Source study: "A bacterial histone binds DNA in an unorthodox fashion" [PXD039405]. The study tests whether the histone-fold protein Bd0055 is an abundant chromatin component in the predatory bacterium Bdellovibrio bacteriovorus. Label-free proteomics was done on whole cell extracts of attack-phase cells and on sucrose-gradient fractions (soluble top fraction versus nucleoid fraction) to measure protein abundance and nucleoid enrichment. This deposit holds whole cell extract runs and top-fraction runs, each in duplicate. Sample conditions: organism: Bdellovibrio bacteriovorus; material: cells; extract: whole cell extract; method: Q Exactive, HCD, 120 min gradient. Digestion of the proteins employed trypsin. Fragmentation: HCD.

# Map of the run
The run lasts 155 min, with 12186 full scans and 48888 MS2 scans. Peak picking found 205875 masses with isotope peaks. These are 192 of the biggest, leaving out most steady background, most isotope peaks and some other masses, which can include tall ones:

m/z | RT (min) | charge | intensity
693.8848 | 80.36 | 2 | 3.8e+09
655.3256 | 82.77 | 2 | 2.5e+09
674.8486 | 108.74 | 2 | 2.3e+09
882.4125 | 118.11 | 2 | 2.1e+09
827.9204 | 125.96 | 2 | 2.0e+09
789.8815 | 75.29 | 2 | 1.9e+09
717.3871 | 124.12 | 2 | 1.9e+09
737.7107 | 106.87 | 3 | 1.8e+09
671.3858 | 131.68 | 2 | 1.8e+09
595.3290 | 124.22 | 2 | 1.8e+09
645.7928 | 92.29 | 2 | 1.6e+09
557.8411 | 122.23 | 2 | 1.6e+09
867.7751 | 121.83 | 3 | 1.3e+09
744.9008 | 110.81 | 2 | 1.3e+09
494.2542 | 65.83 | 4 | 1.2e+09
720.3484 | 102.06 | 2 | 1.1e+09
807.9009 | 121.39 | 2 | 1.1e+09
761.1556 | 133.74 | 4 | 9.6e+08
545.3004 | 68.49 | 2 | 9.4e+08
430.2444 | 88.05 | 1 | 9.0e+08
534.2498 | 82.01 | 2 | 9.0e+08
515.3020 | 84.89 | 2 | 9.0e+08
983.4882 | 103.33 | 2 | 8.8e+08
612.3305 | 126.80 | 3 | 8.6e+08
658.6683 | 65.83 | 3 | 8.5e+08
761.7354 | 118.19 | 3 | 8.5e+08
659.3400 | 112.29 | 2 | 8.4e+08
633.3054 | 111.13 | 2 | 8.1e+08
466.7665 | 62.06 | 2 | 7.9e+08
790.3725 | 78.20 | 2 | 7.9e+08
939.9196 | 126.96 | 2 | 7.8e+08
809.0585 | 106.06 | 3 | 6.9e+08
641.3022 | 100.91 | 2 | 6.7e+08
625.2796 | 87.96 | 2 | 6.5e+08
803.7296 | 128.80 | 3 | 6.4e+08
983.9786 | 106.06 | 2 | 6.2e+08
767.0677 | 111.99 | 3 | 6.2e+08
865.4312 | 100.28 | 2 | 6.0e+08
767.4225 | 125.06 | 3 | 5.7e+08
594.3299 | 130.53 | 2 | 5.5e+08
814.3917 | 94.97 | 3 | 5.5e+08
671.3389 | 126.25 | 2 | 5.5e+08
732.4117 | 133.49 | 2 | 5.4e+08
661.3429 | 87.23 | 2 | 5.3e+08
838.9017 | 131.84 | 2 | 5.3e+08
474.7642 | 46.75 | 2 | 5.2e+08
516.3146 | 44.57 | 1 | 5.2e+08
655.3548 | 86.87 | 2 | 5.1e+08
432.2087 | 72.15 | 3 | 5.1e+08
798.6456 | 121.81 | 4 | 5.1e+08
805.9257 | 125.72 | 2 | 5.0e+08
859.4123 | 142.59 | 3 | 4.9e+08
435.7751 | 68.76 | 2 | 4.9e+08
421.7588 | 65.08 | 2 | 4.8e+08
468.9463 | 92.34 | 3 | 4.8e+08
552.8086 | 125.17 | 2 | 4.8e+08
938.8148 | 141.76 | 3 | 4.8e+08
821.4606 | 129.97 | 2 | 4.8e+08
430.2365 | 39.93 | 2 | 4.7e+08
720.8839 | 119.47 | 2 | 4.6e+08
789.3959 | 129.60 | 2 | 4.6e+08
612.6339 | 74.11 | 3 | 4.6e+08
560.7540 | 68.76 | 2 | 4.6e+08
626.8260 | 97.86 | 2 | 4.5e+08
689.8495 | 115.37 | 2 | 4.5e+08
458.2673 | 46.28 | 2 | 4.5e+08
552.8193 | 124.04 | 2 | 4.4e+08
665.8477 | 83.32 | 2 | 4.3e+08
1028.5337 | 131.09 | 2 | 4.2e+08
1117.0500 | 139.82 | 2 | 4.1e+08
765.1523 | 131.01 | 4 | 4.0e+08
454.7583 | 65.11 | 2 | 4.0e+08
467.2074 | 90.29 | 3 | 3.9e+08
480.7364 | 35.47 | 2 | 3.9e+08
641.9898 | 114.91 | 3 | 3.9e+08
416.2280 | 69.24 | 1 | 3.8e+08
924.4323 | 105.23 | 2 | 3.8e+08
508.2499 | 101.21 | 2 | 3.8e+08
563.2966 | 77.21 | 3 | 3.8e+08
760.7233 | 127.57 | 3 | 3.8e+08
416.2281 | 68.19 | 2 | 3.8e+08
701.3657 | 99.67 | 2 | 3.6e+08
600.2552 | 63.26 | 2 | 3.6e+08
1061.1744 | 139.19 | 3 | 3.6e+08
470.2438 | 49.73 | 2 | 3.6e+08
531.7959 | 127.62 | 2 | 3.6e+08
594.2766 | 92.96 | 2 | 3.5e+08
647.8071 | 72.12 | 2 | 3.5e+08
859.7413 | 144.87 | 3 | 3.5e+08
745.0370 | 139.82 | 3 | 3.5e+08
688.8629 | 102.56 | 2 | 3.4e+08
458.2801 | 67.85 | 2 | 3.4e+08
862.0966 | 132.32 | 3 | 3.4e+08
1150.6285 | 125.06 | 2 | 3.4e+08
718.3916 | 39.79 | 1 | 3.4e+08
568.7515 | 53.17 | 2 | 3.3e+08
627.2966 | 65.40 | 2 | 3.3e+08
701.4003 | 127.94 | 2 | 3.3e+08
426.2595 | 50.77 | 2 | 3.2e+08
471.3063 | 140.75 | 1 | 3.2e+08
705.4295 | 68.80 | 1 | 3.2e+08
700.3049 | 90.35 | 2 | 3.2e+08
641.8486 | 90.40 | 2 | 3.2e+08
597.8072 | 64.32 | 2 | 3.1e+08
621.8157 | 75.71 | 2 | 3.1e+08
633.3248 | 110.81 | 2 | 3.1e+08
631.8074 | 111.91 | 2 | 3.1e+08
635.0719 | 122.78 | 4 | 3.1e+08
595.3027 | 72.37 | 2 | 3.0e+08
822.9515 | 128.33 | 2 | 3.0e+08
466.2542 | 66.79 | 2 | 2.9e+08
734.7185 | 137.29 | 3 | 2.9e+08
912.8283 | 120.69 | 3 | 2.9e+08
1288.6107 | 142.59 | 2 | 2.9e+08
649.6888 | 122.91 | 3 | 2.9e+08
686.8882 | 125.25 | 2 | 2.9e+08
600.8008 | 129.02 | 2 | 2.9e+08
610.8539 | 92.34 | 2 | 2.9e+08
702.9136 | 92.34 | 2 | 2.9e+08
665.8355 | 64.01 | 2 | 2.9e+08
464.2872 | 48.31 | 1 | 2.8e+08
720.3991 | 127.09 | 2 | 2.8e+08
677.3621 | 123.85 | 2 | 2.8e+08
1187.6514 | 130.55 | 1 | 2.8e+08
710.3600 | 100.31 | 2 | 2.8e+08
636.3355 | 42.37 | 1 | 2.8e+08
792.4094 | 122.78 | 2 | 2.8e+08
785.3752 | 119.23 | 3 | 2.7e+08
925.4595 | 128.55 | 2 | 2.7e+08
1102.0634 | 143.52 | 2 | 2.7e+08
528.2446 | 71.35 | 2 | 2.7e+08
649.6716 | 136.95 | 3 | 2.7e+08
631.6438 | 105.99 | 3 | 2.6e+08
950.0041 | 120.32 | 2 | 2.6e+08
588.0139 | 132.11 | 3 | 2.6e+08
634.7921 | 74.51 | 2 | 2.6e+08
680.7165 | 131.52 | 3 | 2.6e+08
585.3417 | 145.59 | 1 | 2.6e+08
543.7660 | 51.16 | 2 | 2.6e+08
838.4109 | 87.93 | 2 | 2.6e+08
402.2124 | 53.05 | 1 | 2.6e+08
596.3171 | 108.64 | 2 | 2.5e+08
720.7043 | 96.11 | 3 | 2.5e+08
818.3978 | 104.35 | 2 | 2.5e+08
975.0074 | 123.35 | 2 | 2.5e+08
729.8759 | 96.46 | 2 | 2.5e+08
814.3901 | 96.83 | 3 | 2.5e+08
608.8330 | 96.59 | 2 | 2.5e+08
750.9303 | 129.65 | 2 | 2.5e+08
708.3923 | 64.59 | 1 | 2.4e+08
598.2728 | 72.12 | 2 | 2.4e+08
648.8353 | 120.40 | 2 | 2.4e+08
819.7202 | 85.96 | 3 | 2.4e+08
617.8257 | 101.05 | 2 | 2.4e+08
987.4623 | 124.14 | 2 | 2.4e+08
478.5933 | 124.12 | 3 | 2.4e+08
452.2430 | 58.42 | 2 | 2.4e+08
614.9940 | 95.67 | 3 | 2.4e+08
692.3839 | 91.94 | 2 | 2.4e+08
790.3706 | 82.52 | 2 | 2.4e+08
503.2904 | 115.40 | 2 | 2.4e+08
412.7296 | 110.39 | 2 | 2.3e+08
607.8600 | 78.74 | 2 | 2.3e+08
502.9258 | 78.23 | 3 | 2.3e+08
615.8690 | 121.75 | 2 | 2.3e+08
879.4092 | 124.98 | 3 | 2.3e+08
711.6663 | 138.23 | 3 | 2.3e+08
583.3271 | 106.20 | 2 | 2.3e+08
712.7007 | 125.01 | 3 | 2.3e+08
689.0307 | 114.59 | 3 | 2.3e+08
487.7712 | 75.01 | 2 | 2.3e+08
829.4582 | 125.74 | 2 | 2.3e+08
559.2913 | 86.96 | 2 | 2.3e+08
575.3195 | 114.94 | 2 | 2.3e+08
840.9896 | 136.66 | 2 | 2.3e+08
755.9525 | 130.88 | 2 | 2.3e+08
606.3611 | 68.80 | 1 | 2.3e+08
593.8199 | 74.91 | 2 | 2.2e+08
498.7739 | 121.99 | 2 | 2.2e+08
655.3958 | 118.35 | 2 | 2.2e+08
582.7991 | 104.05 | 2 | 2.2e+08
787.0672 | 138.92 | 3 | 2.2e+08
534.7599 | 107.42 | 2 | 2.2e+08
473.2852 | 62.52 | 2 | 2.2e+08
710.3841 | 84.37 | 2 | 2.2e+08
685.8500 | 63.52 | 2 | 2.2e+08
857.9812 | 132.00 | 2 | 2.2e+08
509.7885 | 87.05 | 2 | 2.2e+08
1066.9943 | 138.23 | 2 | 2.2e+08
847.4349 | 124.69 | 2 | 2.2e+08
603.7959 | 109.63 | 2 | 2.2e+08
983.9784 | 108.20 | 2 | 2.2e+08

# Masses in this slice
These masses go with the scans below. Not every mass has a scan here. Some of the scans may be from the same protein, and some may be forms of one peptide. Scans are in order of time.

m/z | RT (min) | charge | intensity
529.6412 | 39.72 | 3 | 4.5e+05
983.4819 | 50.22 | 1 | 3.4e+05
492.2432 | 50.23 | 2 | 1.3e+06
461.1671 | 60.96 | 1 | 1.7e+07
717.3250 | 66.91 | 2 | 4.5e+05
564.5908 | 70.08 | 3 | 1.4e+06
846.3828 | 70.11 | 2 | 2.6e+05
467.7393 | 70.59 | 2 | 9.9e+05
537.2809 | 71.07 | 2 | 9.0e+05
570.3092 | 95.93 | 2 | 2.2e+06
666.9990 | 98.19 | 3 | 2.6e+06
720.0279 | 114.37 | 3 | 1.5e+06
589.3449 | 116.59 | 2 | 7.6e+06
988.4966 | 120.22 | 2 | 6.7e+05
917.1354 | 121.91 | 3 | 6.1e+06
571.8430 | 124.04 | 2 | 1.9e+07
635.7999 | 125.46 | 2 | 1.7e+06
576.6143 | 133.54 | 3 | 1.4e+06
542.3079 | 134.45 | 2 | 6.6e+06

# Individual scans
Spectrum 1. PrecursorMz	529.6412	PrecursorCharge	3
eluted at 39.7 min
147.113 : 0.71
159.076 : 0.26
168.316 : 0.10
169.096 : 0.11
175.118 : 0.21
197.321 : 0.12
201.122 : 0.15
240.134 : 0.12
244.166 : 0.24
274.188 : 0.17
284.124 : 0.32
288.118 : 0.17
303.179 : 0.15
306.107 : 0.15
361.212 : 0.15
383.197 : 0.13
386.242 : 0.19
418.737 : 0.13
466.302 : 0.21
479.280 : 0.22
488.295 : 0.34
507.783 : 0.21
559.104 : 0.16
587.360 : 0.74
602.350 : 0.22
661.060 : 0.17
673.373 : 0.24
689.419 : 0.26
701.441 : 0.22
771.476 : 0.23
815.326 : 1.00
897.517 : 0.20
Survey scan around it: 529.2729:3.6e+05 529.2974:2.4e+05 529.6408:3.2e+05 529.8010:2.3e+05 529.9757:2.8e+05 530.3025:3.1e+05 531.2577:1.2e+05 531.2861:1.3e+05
Assignment: unidentified

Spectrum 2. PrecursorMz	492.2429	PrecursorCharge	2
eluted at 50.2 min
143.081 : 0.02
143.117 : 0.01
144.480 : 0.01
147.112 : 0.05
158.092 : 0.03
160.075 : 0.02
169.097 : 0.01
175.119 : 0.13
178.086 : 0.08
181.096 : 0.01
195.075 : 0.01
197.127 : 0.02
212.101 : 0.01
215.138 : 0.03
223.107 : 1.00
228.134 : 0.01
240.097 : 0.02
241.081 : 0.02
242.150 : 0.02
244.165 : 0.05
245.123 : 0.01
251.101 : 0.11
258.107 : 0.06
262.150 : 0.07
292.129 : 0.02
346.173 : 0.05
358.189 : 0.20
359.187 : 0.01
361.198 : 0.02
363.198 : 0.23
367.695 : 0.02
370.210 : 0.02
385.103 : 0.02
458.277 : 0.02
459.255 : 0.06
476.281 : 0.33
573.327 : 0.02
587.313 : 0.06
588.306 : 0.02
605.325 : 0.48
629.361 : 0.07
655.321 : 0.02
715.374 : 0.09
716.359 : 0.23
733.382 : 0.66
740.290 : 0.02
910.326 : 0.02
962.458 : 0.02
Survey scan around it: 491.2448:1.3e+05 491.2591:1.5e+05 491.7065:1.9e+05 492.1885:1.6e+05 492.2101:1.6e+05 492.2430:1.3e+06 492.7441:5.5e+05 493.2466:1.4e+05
Assignment: SYQELTSR, very high
Source protein: Tryptophan halogenase (prnA, Q6MN71)
What each peak is: y1 (175.119); y2 (262.150); y3 (363.198); y4 (476.281); y5 (605.325); y6 (733.382); b2 (251.101); y1-17 (158.092); y2-17 (245.123); y3-17 (346.173); y4-17 (459.255); y5-18 (587.313); y6-18 (715.374); y6-17 (716.359); y6-18(2+) (358.189); a2 (223.107); internal LT-18 (197.127); internal LT (215.138); internal QE-18 (240.097); internal QE (258.107); internal YQ (292.129)

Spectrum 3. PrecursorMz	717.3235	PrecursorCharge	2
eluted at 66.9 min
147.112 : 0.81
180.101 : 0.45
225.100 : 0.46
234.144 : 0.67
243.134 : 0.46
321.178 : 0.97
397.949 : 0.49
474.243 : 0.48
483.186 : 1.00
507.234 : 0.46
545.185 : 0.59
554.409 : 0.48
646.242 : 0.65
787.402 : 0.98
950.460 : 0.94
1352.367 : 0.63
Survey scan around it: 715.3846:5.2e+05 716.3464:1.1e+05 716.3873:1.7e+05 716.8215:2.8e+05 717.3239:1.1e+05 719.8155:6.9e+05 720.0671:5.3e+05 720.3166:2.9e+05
Assignment: TEDHYGYVFSSK at M+1, high
Source protein: Tryptophan halogenase (prnA, Q6MN71)
What each peak is: y1 (147.112); y2 (234.144); y3 (321.178); y7 (787.402); y8 (950.460); b4 (483.186); b5 (646.242)

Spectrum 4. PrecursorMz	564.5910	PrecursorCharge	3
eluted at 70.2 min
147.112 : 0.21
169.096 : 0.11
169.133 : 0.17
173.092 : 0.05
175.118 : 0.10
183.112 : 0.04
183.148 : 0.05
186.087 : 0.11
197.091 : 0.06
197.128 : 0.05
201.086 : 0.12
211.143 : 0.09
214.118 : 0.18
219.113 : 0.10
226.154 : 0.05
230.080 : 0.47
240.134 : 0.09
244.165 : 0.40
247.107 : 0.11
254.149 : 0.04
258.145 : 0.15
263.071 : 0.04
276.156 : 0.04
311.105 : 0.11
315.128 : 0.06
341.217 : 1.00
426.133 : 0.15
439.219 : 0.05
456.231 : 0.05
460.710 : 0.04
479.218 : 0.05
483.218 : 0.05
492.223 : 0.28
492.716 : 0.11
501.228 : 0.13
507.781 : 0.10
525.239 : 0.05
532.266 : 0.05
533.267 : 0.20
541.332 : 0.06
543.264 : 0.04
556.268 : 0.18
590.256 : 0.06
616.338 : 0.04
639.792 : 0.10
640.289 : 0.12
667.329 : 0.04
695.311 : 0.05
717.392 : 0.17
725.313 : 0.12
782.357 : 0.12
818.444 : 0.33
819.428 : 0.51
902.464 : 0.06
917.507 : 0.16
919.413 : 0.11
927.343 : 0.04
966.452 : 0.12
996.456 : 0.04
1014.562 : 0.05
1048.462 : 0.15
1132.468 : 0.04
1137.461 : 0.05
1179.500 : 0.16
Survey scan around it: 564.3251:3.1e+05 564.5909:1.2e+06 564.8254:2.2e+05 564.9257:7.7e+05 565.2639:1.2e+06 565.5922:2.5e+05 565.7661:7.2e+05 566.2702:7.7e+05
Assignment: VNAEVMEHDDLYEK, very high
Source protein: Serine aminopeptidase S33 domain-containing protein (Bd0878, Q6MPH6)
What each peak is: y1 (147.112); y2 (276.156); y3 (439.219); y5 (667.329); y6 (782.357); y7 (919.413); y8 (1048.462); y9 (1179.500); y9(2+) (590.256); y10(2+) (639.792); b2 (214.118); y2-18 (258.145); y11-18(2+) (695.311); b2-17 (197.091); y10(2+) iso1 (640.289)
Probably co-isolated: YM(ox)DYSLPPK (2+, m/z 565.27): y2 (244.165); b2 (311.105); y3 (341.217); b3 (426.133); y5 (541.332); y7 (819.428)

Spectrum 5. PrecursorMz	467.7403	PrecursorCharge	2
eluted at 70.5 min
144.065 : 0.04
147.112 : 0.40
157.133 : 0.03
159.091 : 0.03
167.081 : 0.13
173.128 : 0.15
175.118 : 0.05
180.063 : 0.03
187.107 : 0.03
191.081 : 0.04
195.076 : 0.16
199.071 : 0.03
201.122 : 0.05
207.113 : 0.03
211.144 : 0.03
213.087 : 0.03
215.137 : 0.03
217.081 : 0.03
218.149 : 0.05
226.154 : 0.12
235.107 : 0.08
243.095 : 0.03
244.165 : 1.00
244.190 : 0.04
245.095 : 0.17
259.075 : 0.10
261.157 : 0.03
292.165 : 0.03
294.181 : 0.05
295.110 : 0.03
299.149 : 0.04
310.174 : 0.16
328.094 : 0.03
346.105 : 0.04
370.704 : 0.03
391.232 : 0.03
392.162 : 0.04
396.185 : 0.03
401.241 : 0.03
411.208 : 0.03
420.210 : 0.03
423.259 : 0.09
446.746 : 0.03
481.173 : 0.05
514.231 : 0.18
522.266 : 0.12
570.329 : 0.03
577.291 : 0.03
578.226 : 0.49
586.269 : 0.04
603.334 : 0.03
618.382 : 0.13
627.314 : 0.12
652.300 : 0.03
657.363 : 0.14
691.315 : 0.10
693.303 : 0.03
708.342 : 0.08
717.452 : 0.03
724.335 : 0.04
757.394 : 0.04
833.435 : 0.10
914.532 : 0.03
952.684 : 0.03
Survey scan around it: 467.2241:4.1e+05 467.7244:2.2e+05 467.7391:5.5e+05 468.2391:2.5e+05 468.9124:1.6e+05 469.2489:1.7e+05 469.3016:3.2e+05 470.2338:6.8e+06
Assignment: IPM(ox)FADPK, high
Source protein: Putative transcriptional regulator (Bd3060, Q6MIT8)
What each peak is: y1 (147.112); y2 (244.165); y5 (577.291); y6 (724.335); b2 (211.144); b6 (691.315); y2-18 (226.154); b3-64 (294.181); b6-64 (627.314); internal PM(ox)F (392.162); internal M(ox)FAD (481.173); internal PM(ox)FAD (578.226)

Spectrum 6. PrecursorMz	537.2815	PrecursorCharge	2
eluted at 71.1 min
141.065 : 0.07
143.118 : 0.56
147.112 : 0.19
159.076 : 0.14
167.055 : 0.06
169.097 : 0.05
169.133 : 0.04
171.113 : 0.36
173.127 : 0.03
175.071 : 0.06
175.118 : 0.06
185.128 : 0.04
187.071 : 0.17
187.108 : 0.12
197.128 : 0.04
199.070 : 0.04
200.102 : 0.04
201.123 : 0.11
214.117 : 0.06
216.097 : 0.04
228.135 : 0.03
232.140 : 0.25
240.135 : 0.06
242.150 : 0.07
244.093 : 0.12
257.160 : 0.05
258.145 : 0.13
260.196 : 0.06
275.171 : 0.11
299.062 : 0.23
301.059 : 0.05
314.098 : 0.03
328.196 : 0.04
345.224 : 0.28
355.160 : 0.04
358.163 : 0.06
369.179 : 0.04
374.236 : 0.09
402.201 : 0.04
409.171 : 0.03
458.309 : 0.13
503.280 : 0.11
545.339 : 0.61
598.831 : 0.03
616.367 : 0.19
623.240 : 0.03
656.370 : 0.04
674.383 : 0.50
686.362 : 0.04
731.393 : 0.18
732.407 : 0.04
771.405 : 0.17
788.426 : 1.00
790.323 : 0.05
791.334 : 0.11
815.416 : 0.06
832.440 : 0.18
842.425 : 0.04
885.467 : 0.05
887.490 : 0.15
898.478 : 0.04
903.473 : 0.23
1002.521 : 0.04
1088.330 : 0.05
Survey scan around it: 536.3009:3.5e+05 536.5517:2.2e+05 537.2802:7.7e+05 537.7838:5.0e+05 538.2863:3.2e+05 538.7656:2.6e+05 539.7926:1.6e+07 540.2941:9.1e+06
Assignment: ADVNESLIGR, very high
Source protein: Putative transcriptional regulator (Bd3060, Q6MIT8)
What each peak is: y1 (175.118); y2 (232.140); y3 (345.224); y4 (458.309); y5 (545.339); y6 (674.383); y7 (788.426); y8 (887.490); y9 (1002.521); b2 (187.071); b8 (842.425); y3-17 (328.196); y6-18 (656.370); y7-17 (771.405); a2 (159.076); a3 (258.145); internal IG-28 (143.118); internal IG (171.113); internal SL-28 (173.127); internal SL (201.123); internal VN (214.117); internal NE-28 (216.097); internal NE (244.093)

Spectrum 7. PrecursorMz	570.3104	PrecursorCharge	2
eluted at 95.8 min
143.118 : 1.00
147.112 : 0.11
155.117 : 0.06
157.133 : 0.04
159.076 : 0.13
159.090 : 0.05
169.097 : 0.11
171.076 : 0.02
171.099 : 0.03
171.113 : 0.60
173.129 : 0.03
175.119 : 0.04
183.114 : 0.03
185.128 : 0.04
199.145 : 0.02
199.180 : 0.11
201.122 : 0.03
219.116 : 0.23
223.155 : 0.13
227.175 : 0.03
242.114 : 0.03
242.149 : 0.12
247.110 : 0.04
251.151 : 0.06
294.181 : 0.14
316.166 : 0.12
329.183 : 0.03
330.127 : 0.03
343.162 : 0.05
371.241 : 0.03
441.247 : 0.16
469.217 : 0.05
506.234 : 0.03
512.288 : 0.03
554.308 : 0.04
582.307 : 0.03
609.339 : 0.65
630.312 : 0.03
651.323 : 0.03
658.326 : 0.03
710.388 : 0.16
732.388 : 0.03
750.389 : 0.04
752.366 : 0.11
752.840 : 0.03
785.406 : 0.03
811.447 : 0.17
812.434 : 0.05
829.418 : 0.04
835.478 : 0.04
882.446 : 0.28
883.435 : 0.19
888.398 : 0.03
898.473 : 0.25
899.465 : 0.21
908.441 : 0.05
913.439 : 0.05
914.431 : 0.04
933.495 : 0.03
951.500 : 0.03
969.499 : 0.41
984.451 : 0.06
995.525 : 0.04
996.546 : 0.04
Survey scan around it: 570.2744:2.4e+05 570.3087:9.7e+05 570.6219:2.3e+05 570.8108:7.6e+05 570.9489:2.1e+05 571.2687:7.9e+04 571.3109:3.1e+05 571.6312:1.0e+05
Assignment: GIASTTPAFFK, very high
Source protein: Serine aminopeptidase S33 domain-containing protein (Bd0878, Q6MPH6)
What each peak is: y1 (147.112); y2 (294.181); y3 (441.247); y4 (512.288); y5 (609.339); y6 (710.388); y7 (811.447); y8 (898.473); y9 (969.499); b2 (171.113); b3 (242.149); b4 (329.183); y9-18 (951.500); a2 (143.118); internal IA-28 (157.133); internal AS (159.076); internal PA (169.097); internal IA (185.128); internal PAF (316.166)

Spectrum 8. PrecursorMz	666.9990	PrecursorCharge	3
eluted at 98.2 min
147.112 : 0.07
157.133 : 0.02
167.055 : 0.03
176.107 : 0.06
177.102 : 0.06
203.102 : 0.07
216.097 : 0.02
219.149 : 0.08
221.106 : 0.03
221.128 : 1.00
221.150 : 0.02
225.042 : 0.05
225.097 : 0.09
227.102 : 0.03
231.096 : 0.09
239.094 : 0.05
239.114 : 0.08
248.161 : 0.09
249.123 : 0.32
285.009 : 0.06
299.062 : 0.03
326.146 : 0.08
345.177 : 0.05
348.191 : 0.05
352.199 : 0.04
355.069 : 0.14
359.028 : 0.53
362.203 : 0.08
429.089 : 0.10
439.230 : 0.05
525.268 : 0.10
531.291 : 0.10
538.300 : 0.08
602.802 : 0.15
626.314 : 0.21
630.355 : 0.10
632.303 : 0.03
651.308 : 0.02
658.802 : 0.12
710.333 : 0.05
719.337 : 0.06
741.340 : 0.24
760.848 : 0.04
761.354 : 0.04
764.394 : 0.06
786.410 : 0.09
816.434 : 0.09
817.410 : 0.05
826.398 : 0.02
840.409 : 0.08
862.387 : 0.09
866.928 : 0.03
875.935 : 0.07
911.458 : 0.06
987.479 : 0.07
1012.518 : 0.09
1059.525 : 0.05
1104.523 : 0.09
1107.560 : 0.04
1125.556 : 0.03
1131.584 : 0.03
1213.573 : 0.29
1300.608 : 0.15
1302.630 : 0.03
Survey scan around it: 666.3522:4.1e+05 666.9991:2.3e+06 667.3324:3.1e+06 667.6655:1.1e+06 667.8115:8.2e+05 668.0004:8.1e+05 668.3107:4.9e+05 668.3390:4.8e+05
Assignment: TFVLTHSPEFVDTYNTK, very high
Source protein: Serine aminopeptidase S33 domain-containing protein (Bd0878, Q6MPH6)
What each peak is: y1 (147.112); y2 (248.161); y3 (362.203); y4 (525.268); y5 (626.314); y6 (741.340); y7 (840.409); y8 (987.479); y10 (1213.573); y11 (1300.608); y12(2+) (719.337); y14(2+) (826.398); y15(2+) (875.935); b2 (249.123); b3 (348.191); b7 (786.410); b9 (1012.518); y3-17 (345.177); y12-18(2+) (710.333); y13-18(2+) (760.848); y13-17(2+) (761.354); y15-18(2+) (866.928); a2 (221.128); internal NT (216.097); internal HS (225.097); internal PE (227.102); internal TH (239.114); internal THS (326.146); internal LTH (352.199); internal LTHS (439.230)

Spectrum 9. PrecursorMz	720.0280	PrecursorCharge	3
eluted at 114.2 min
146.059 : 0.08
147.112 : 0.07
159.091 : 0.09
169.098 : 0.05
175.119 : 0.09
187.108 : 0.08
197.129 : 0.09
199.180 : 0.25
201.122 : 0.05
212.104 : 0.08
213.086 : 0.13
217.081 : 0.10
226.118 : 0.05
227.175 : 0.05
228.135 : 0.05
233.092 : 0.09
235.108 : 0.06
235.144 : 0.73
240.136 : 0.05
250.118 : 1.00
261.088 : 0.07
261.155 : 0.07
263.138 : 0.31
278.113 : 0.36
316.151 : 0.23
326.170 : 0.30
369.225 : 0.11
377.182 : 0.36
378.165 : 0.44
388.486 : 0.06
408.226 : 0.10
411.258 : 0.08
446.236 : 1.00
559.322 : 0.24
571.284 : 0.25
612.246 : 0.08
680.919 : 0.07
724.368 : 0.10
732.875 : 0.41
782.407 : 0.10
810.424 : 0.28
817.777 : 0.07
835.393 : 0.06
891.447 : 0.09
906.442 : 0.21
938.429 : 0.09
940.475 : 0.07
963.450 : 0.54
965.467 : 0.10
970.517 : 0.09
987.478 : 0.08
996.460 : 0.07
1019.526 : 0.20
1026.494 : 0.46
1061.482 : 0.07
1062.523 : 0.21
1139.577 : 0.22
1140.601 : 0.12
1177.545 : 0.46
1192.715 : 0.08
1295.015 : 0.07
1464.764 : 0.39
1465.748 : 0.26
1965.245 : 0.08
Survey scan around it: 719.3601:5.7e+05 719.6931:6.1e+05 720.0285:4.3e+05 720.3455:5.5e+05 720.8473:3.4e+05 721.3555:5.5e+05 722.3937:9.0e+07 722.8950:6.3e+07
Assignment: NYVTDVPDLITDNHIPSSR at M+2, very high
Source protein: Serine aminopeptidase S33 domain-containing protein (Bd0878, Q6MPH6)
What each peak is: y1 (175.119); y4 (446.236); y5 (559.322); y7 (810.424); y9 (1026.494); y10 (1139.577); y13(2+) (732.875); y14(2+) (782.407); b2 (278.113); b3 (377.182); y13-17(2+) (724.368); b2-17 (261.088); a2 (250.118); internal VP (197.129); internal LI-28 (199.180); internal VT (201.122); internal PD (213.086); internal TD (217.081); internal LI (227.175); internal YV-28 (235.144); internal YV (263.138); internal VTD (316.151); internal PDL (326.170)

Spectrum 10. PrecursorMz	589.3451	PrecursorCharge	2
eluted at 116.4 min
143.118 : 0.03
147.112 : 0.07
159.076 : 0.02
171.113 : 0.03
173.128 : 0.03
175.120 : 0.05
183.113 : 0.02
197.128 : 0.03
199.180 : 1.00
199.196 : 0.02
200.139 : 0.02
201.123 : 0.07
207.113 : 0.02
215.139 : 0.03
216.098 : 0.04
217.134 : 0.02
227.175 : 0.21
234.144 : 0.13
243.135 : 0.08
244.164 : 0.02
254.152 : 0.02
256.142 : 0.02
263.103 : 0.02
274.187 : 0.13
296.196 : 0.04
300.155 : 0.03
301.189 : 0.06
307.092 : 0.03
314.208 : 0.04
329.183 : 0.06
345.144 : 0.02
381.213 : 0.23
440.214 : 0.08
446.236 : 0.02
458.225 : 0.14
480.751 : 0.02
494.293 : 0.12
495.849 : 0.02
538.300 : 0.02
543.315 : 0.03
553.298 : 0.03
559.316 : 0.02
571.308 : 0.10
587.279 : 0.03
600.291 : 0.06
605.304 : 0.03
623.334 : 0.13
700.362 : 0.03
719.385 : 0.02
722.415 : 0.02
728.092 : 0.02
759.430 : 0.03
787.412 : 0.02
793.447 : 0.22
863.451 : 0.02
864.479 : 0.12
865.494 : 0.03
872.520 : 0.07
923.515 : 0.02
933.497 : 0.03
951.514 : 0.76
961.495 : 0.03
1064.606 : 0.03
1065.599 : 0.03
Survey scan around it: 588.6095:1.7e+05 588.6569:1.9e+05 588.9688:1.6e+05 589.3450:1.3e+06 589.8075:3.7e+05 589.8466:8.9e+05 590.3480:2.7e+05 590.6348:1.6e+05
Assignment: LISAGIEIFSK, very high
Source protein: Putative transcriptional regulator (Bd3060, Q6MIT8)
What each peak is: y1 (147.112); y2 (234.144); y3 (381.213); y4 (494.293); y5 (623.334); y7 (793.447); y8 (864.479); y9 (951.514); y10 (1064.606); b2 (227.175); b3 (314.208); y6-17 (719.385); y9-18 (933.497); b3-18 (296.196); a2 (199.180); internal GI-28 (143.118); internal SA (159.076); internal GI (171.113); internal IS-28 (173.128); internal IS-18 (183.113); internal IS (201.123); internal IE-28 (215.139); internal SAG (216.098); internal IE (243.135); internal GIE (300.155); internal ISAG (329.183)

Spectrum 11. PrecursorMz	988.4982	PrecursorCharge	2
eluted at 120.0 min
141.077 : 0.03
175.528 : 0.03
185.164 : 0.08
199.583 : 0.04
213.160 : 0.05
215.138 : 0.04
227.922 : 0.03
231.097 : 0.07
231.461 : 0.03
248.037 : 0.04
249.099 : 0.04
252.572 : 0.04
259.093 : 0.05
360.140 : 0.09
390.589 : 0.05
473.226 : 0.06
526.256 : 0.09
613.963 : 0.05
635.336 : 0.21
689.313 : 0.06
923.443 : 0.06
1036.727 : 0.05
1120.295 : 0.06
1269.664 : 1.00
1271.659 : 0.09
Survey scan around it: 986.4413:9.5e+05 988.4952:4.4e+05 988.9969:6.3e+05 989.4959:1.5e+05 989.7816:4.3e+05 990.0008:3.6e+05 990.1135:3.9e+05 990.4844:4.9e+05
Assignment: TEELAYPPQDTLAAELSK, low
Source protein: Putative transcriptional regulator (Bd3060, Q6MIT8), if the peptide is right
What each peak is: y12 (1269.664); y12(2+) (635.336); b2 (231.097); b3 (360.140); b4 (473.226); b5-18 (526.256); b6-18 (689.313); internal TL (215.138); internal EE (259.093)

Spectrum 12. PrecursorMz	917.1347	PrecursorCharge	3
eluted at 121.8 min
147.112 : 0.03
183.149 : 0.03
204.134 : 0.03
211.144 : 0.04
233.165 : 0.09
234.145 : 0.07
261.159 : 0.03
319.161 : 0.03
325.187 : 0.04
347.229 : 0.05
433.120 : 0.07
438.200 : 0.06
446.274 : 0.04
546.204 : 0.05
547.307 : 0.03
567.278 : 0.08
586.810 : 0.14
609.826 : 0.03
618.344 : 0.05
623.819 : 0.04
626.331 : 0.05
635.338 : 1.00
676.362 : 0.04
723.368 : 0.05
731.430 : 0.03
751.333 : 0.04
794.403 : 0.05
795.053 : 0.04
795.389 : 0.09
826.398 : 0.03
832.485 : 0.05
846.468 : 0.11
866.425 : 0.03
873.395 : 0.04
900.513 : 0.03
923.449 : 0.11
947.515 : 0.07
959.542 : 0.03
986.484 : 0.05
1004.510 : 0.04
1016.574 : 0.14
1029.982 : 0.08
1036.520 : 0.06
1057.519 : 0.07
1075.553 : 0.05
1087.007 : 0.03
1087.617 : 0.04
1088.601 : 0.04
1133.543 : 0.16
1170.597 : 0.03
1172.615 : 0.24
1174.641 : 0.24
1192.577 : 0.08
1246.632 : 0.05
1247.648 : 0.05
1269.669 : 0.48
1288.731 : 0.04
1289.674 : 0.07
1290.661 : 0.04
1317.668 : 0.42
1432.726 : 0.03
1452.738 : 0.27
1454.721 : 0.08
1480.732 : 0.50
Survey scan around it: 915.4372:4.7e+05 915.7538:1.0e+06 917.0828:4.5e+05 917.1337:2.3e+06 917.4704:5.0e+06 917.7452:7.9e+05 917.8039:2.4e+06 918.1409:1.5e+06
Assignment: FIEEVRTEELAYPPQDTLAAELSK, very high
Source protein: Putative transcriptional regulator (Bd3060, Q6MIT8)
What each peak is: y1 (147.112); y2 (234.145); y3 (347.229); y5 (547.307); y6 (618.344); y7 (731.430); y8 (832.485); y10 (1075.553); y11 (1172.615); y11(2+) (586.810); y12 (1269.669); y12(2+) (635.338); y13 (1432.726); b2 (261.159); b8 (1004.510); b9 (1133.543); b9(2+) (567.278); b10 (1246.632); b10(2+) (623.819); b11 (1317.668); b12 (1480.732); y12-18(2+) (626.331); b18-18(2+) (1057.519); a2 (233.165); a11 (1289.674); a12 (1452.738); internal PPQD (438.200)

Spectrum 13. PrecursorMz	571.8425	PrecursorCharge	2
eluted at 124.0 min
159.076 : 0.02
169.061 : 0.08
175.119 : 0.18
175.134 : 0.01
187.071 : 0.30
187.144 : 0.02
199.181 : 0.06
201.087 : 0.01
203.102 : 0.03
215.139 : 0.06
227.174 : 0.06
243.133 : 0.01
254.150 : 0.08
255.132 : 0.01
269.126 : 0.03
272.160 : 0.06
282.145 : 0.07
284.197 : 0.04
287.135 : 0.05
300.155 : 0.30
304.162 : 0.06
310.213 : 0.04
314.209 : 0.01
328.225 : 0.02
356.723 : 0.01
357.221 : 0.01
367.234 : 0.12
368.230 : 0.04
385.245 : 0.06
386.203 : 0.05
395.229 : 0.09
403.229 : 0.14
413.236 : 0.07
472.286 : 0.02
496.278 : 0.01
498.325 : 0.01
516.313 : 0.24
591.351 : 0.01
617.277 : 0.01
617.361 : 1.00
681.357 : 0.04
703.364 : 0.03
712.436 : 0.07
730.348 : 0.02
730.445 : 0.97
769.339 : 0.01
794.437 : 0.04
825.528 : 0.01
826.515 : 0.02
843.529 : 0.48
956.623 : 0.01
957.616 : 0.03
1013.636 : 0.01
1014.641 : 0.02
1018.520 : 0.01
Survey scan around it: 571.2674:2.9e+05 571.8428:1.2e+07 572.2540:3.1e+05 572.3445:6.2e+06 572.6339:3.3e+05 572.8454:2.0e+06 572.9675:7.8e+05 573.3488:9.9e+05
Assignment: EGLLLTIVER, very high
Source protein: Putative transcriptional regulator (Bd3060, Q6MIT8)
What each peak is: y1 (175.119); y2 (304.162); y3 (403.229); y4 (516.313); y5 (617.361); y6 (730.445); y7 (843.529); y9 (1013.636); b2 (187.071); b3 (300.155); b4 (413.236); y2-17 (287.135); y3-17 (386.203); y6-18 (712.436); y6-18(2+) (356.723); b2-18 (169.061); b3-18 (282.145); b4-18 (395.229); a2 (159.076); a3 (272.160); a4 (385.245); internal LT-28 (187.144); internal LL-28 (199.181); internal LT (215.139); internal LL (227.174); internal GLL (284.197); internal LLT-18 (310.213); internal TIV (314.209); internal LLT (328.225); y9 iso1 (1014.641)

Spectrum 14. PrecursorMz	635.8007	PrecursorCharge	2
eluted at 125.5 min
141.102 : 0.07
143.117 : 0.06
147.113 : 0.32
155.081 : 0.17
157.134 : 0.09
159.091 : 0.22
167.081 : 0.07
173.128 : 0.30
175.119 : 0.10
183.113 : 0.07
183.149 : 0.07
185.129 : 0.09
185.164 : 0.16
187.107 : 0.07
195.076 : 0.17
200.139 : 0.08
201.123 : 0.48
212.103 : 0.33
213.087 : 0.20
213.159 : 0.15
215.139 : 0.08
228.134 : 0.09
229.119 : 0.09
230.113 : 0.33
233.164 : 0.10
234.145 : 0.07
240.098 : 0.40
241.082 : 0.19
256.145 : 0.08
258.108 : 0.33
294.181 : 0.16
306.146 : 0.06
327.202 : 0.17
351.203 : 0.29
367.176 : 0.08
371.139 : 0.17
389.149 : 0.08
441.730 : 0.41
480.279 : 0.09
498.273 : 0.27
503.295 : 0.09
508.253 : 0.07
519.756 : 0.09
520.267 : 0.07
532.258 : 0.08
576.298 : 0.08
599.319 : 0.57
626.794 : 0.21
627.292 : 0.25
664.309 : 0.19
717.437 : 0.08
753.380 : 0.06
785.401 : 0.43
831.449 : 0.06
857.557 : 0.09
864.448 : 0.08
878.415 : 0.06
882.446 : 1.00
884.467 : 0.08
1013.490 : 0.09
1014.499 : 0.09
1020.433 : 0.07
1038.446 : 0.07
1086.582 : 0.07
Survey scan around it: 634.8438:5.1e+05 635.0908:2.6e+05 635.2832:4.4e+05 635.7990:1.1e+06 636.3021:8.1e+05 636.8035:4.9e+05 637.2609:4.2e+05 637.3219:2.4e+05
Assignment: QEMPWTFGFK, very high
Source protein: Serine aminopeptidase S33 domain-containing protein (Bd0878, Q6MPH6)
What each peak is: y1 (147.113); y2 (294.181); y3 (351.203); y4 (498.273); y5 (599.319); y6 (785.401); y7 (882.446); y7(2+) (441.730); y8 (1013.490); b2 (258.108); b3 (389.149); y7-18 (864.448); b2-18 (240.098); b2-17 (241.082); b3-18 (371.139); a2 (230.113); precursor-18(2+) (626.794); precursor-17(2+) (627.292); internal TFG (306.146); internal PWTF (532.258); immonium W (159.091); y8 iso1 (1014.499)

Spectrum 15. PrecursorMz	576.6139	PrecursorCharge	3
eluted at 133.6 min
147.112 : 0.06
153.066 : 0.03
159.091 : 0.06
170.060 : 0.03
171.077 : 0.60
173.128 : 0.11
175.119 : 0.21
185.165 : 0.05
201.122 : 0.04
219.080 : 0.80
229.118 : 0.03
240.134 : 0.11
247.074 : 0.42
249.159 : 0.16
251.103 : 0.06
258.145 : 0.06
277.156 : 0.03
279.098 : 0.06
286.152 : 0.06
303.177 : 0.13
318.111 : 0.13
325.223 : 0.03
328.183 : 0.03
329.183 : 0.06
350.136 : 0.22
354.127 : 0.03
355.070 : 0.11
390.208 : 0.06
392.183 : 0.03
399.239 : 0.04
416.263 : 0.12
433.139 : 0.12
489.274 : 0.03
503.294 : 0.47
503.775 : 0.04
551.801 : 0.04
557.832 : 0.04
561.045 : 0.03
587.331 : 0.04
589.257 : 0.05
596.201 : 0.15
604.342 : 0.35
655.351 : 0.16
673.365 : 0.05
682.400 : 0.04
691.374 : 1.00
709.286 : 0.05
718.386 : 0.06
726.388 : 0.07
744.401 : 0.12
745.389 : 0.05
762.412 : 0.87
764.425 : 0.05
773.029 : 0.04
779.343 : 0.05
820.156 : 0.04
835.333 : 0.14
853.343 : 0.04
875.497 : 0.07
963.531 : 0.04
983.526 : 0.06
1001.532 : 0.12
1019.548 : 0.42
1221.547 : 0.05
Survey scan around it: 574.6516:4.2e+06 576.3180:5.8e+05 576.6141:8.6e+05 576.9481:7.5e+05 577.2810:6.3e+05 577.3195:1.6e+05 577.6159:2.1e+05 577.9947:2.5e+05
Assignment: DMADYIGSLASTSLQR, very high
Source protein: Serine aminopeptidase S33 domain-containing protein (Bd0878, Q6MPH6)
What each peak is: y1 (175.119); y2 (303.177); y3 (416.263); y4 (503.294); y5 (604.342); y6 (691.374); y7 (762.412); y8 (875.497); y10 (1019.548); b2 (247.074); b3 (318.111); b4 (433.139); b5 (596.201); b6 (709.286); b8 (853.343); y2-17 (286.152); y3-17 (399.239); y6-18 (673.365); y7-18 (744.401); y7-17 (745.389); y10-18 (1001.532); b8-18 (835.333); a2 (219.080); internal SL-28 (173.128); internal SL (201.122); internal IGS-18 (240.134); internal YI-28 (249.159); internal DY-28 (251.103); internal IGS (258.145); internal YI (277.156); internal DY (279.098); internal SLQ (329.183); internal ADY (350.136); internal DYI (392.183)

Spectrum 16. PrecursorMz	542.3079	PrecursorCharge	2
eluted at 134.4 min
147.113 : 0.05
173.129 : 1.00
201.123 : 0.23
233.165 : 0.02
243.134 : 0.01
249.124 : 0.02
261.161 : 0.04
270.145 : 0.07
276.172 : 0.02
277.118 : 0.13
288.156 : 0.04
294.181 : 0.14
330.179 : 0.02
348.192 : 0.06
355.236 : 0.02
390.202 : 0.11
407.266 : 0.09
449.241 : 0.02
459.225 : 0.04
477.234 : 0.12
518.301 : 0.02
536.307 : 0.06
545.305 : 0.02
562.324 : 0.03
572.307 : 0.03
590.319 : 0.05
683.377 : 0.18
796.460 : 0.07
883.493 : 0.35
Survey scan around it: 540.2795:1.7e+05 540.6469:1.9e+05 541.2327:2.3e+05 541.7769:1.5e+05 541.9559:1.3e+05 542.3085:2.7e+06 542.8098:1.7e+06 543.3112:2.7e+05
Assignment: SLSLFELFK, very high
Source protein: Tryptophan halogenase (prnA, Q6MN71)
What each peak is: y1 (147.113); y2 (294.181); y3 (407.266); y4 (536.307); y5 (683.377); y6 (796.460); y7 (883.493); b2 (201.123); b3 (288.156); y2-18 (276.172); y4-18 (518.301); b3-18 (270.145); a2 (173.129); internal LF-28 (233.165); internal EL (243.134); internal FE-28 (249.124); internal LF (261.161); internal FE (277.118); internal SLF-18 (330.179); internal SLF (348.192); internal LFE (390.202); internal SLFE (477.234)

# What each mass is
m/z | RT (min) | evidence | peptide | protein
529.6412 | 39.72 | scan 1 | not assigned | -
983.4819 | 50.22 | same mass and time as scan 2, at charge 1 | SYQELTSR | prnA
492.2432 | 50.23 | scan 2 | SYQELTSR | prnA
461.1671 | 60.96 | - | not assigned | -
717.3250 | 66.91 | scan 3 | TEDHYGYVFSSK at M+1 | prnA
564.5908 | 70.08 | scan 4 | VNAEVMEHDDLYEK | Serine aminopeptidase S33 domain-containing protein (Q6MPH6)
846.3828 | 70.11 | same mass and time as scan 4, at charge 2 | VNAEVMEHDDLYEK | Serine aminopeptidase S33 domain-containing protein (Q6MPH6)
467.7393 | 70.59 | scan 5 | IPM(ox)FADPK | Putative transcriptional regulator (Q6MIT8)
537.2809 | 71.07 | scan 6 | ADVNESLIGR | Putative transcriptional regulator (Q6MIT8)
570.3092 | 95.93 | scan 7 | GIASTTPAFFK | Serine aminopeptidase S33 domain-containing protein (Q6MPH6)
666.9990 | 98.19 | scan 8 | TFVLTHSPEFVDTYNTK | Serine aminopeptidase S33 domain-containing protein (Q6MPH6)
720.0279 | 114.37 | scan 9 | NYVTDVPDLITDNHIPSSR at M+2 | Serine aminopeptidase S33 domain-containing protein (Q6MPH6)
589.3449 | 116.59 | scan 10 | LISAGIEIFSK | Putative transcriptional regulator (Q6MIT8)
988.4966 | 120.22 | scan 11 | TEELAYPPQDTLAAELSK (uncertain) | Putative transcriptional regulator (Q6MIT8), if the peptide is right
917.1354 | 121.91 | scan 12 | FIEEVRTEELAYPPQDTLAAELSK | Putative transcriptional regulator (Q6MIT8)
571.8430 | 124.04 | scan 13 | EGLLLTIVER | Putative transcriptional regulator (Q6MIT8)
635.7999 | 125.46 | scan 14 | QEMPWTFGFK | Serine aminopeptidase S33 domain-containing protein (Q6MPH6)
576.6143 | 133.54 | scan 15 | DMADYIGSLASTSLQR | Serine aminopeptidase S33 domain-containing protein (Q6MPH6)
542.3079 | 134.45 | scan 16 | SLSLFELFK | prnA

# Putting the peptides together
- Scans 2, 3 and 16: 3 peptides of Tryptophan halogenase (prnA, Q6MN71). These scans cover residues 287-298 and 491-507 of its 533 residues.
- Scans 4, 7, 8, 9, 14 and 15: 6 peptides of Serine aminopeptidase S33 domain-containing protein (Bd0878, Q6MPH6). These scans cover residues 317-335, 337-352, 354-364, 394-407 and 439-465 of its 578 residues.
- Scans 5, 6, 10, 12 and 13: 5 peptides of Putative transcriptional regulator (Bd3060, Q6MIT8). These scans cover residues 32-42, 57-66, 72-105 and 142-149 of its 216 residues. Scan 11 may belong here too.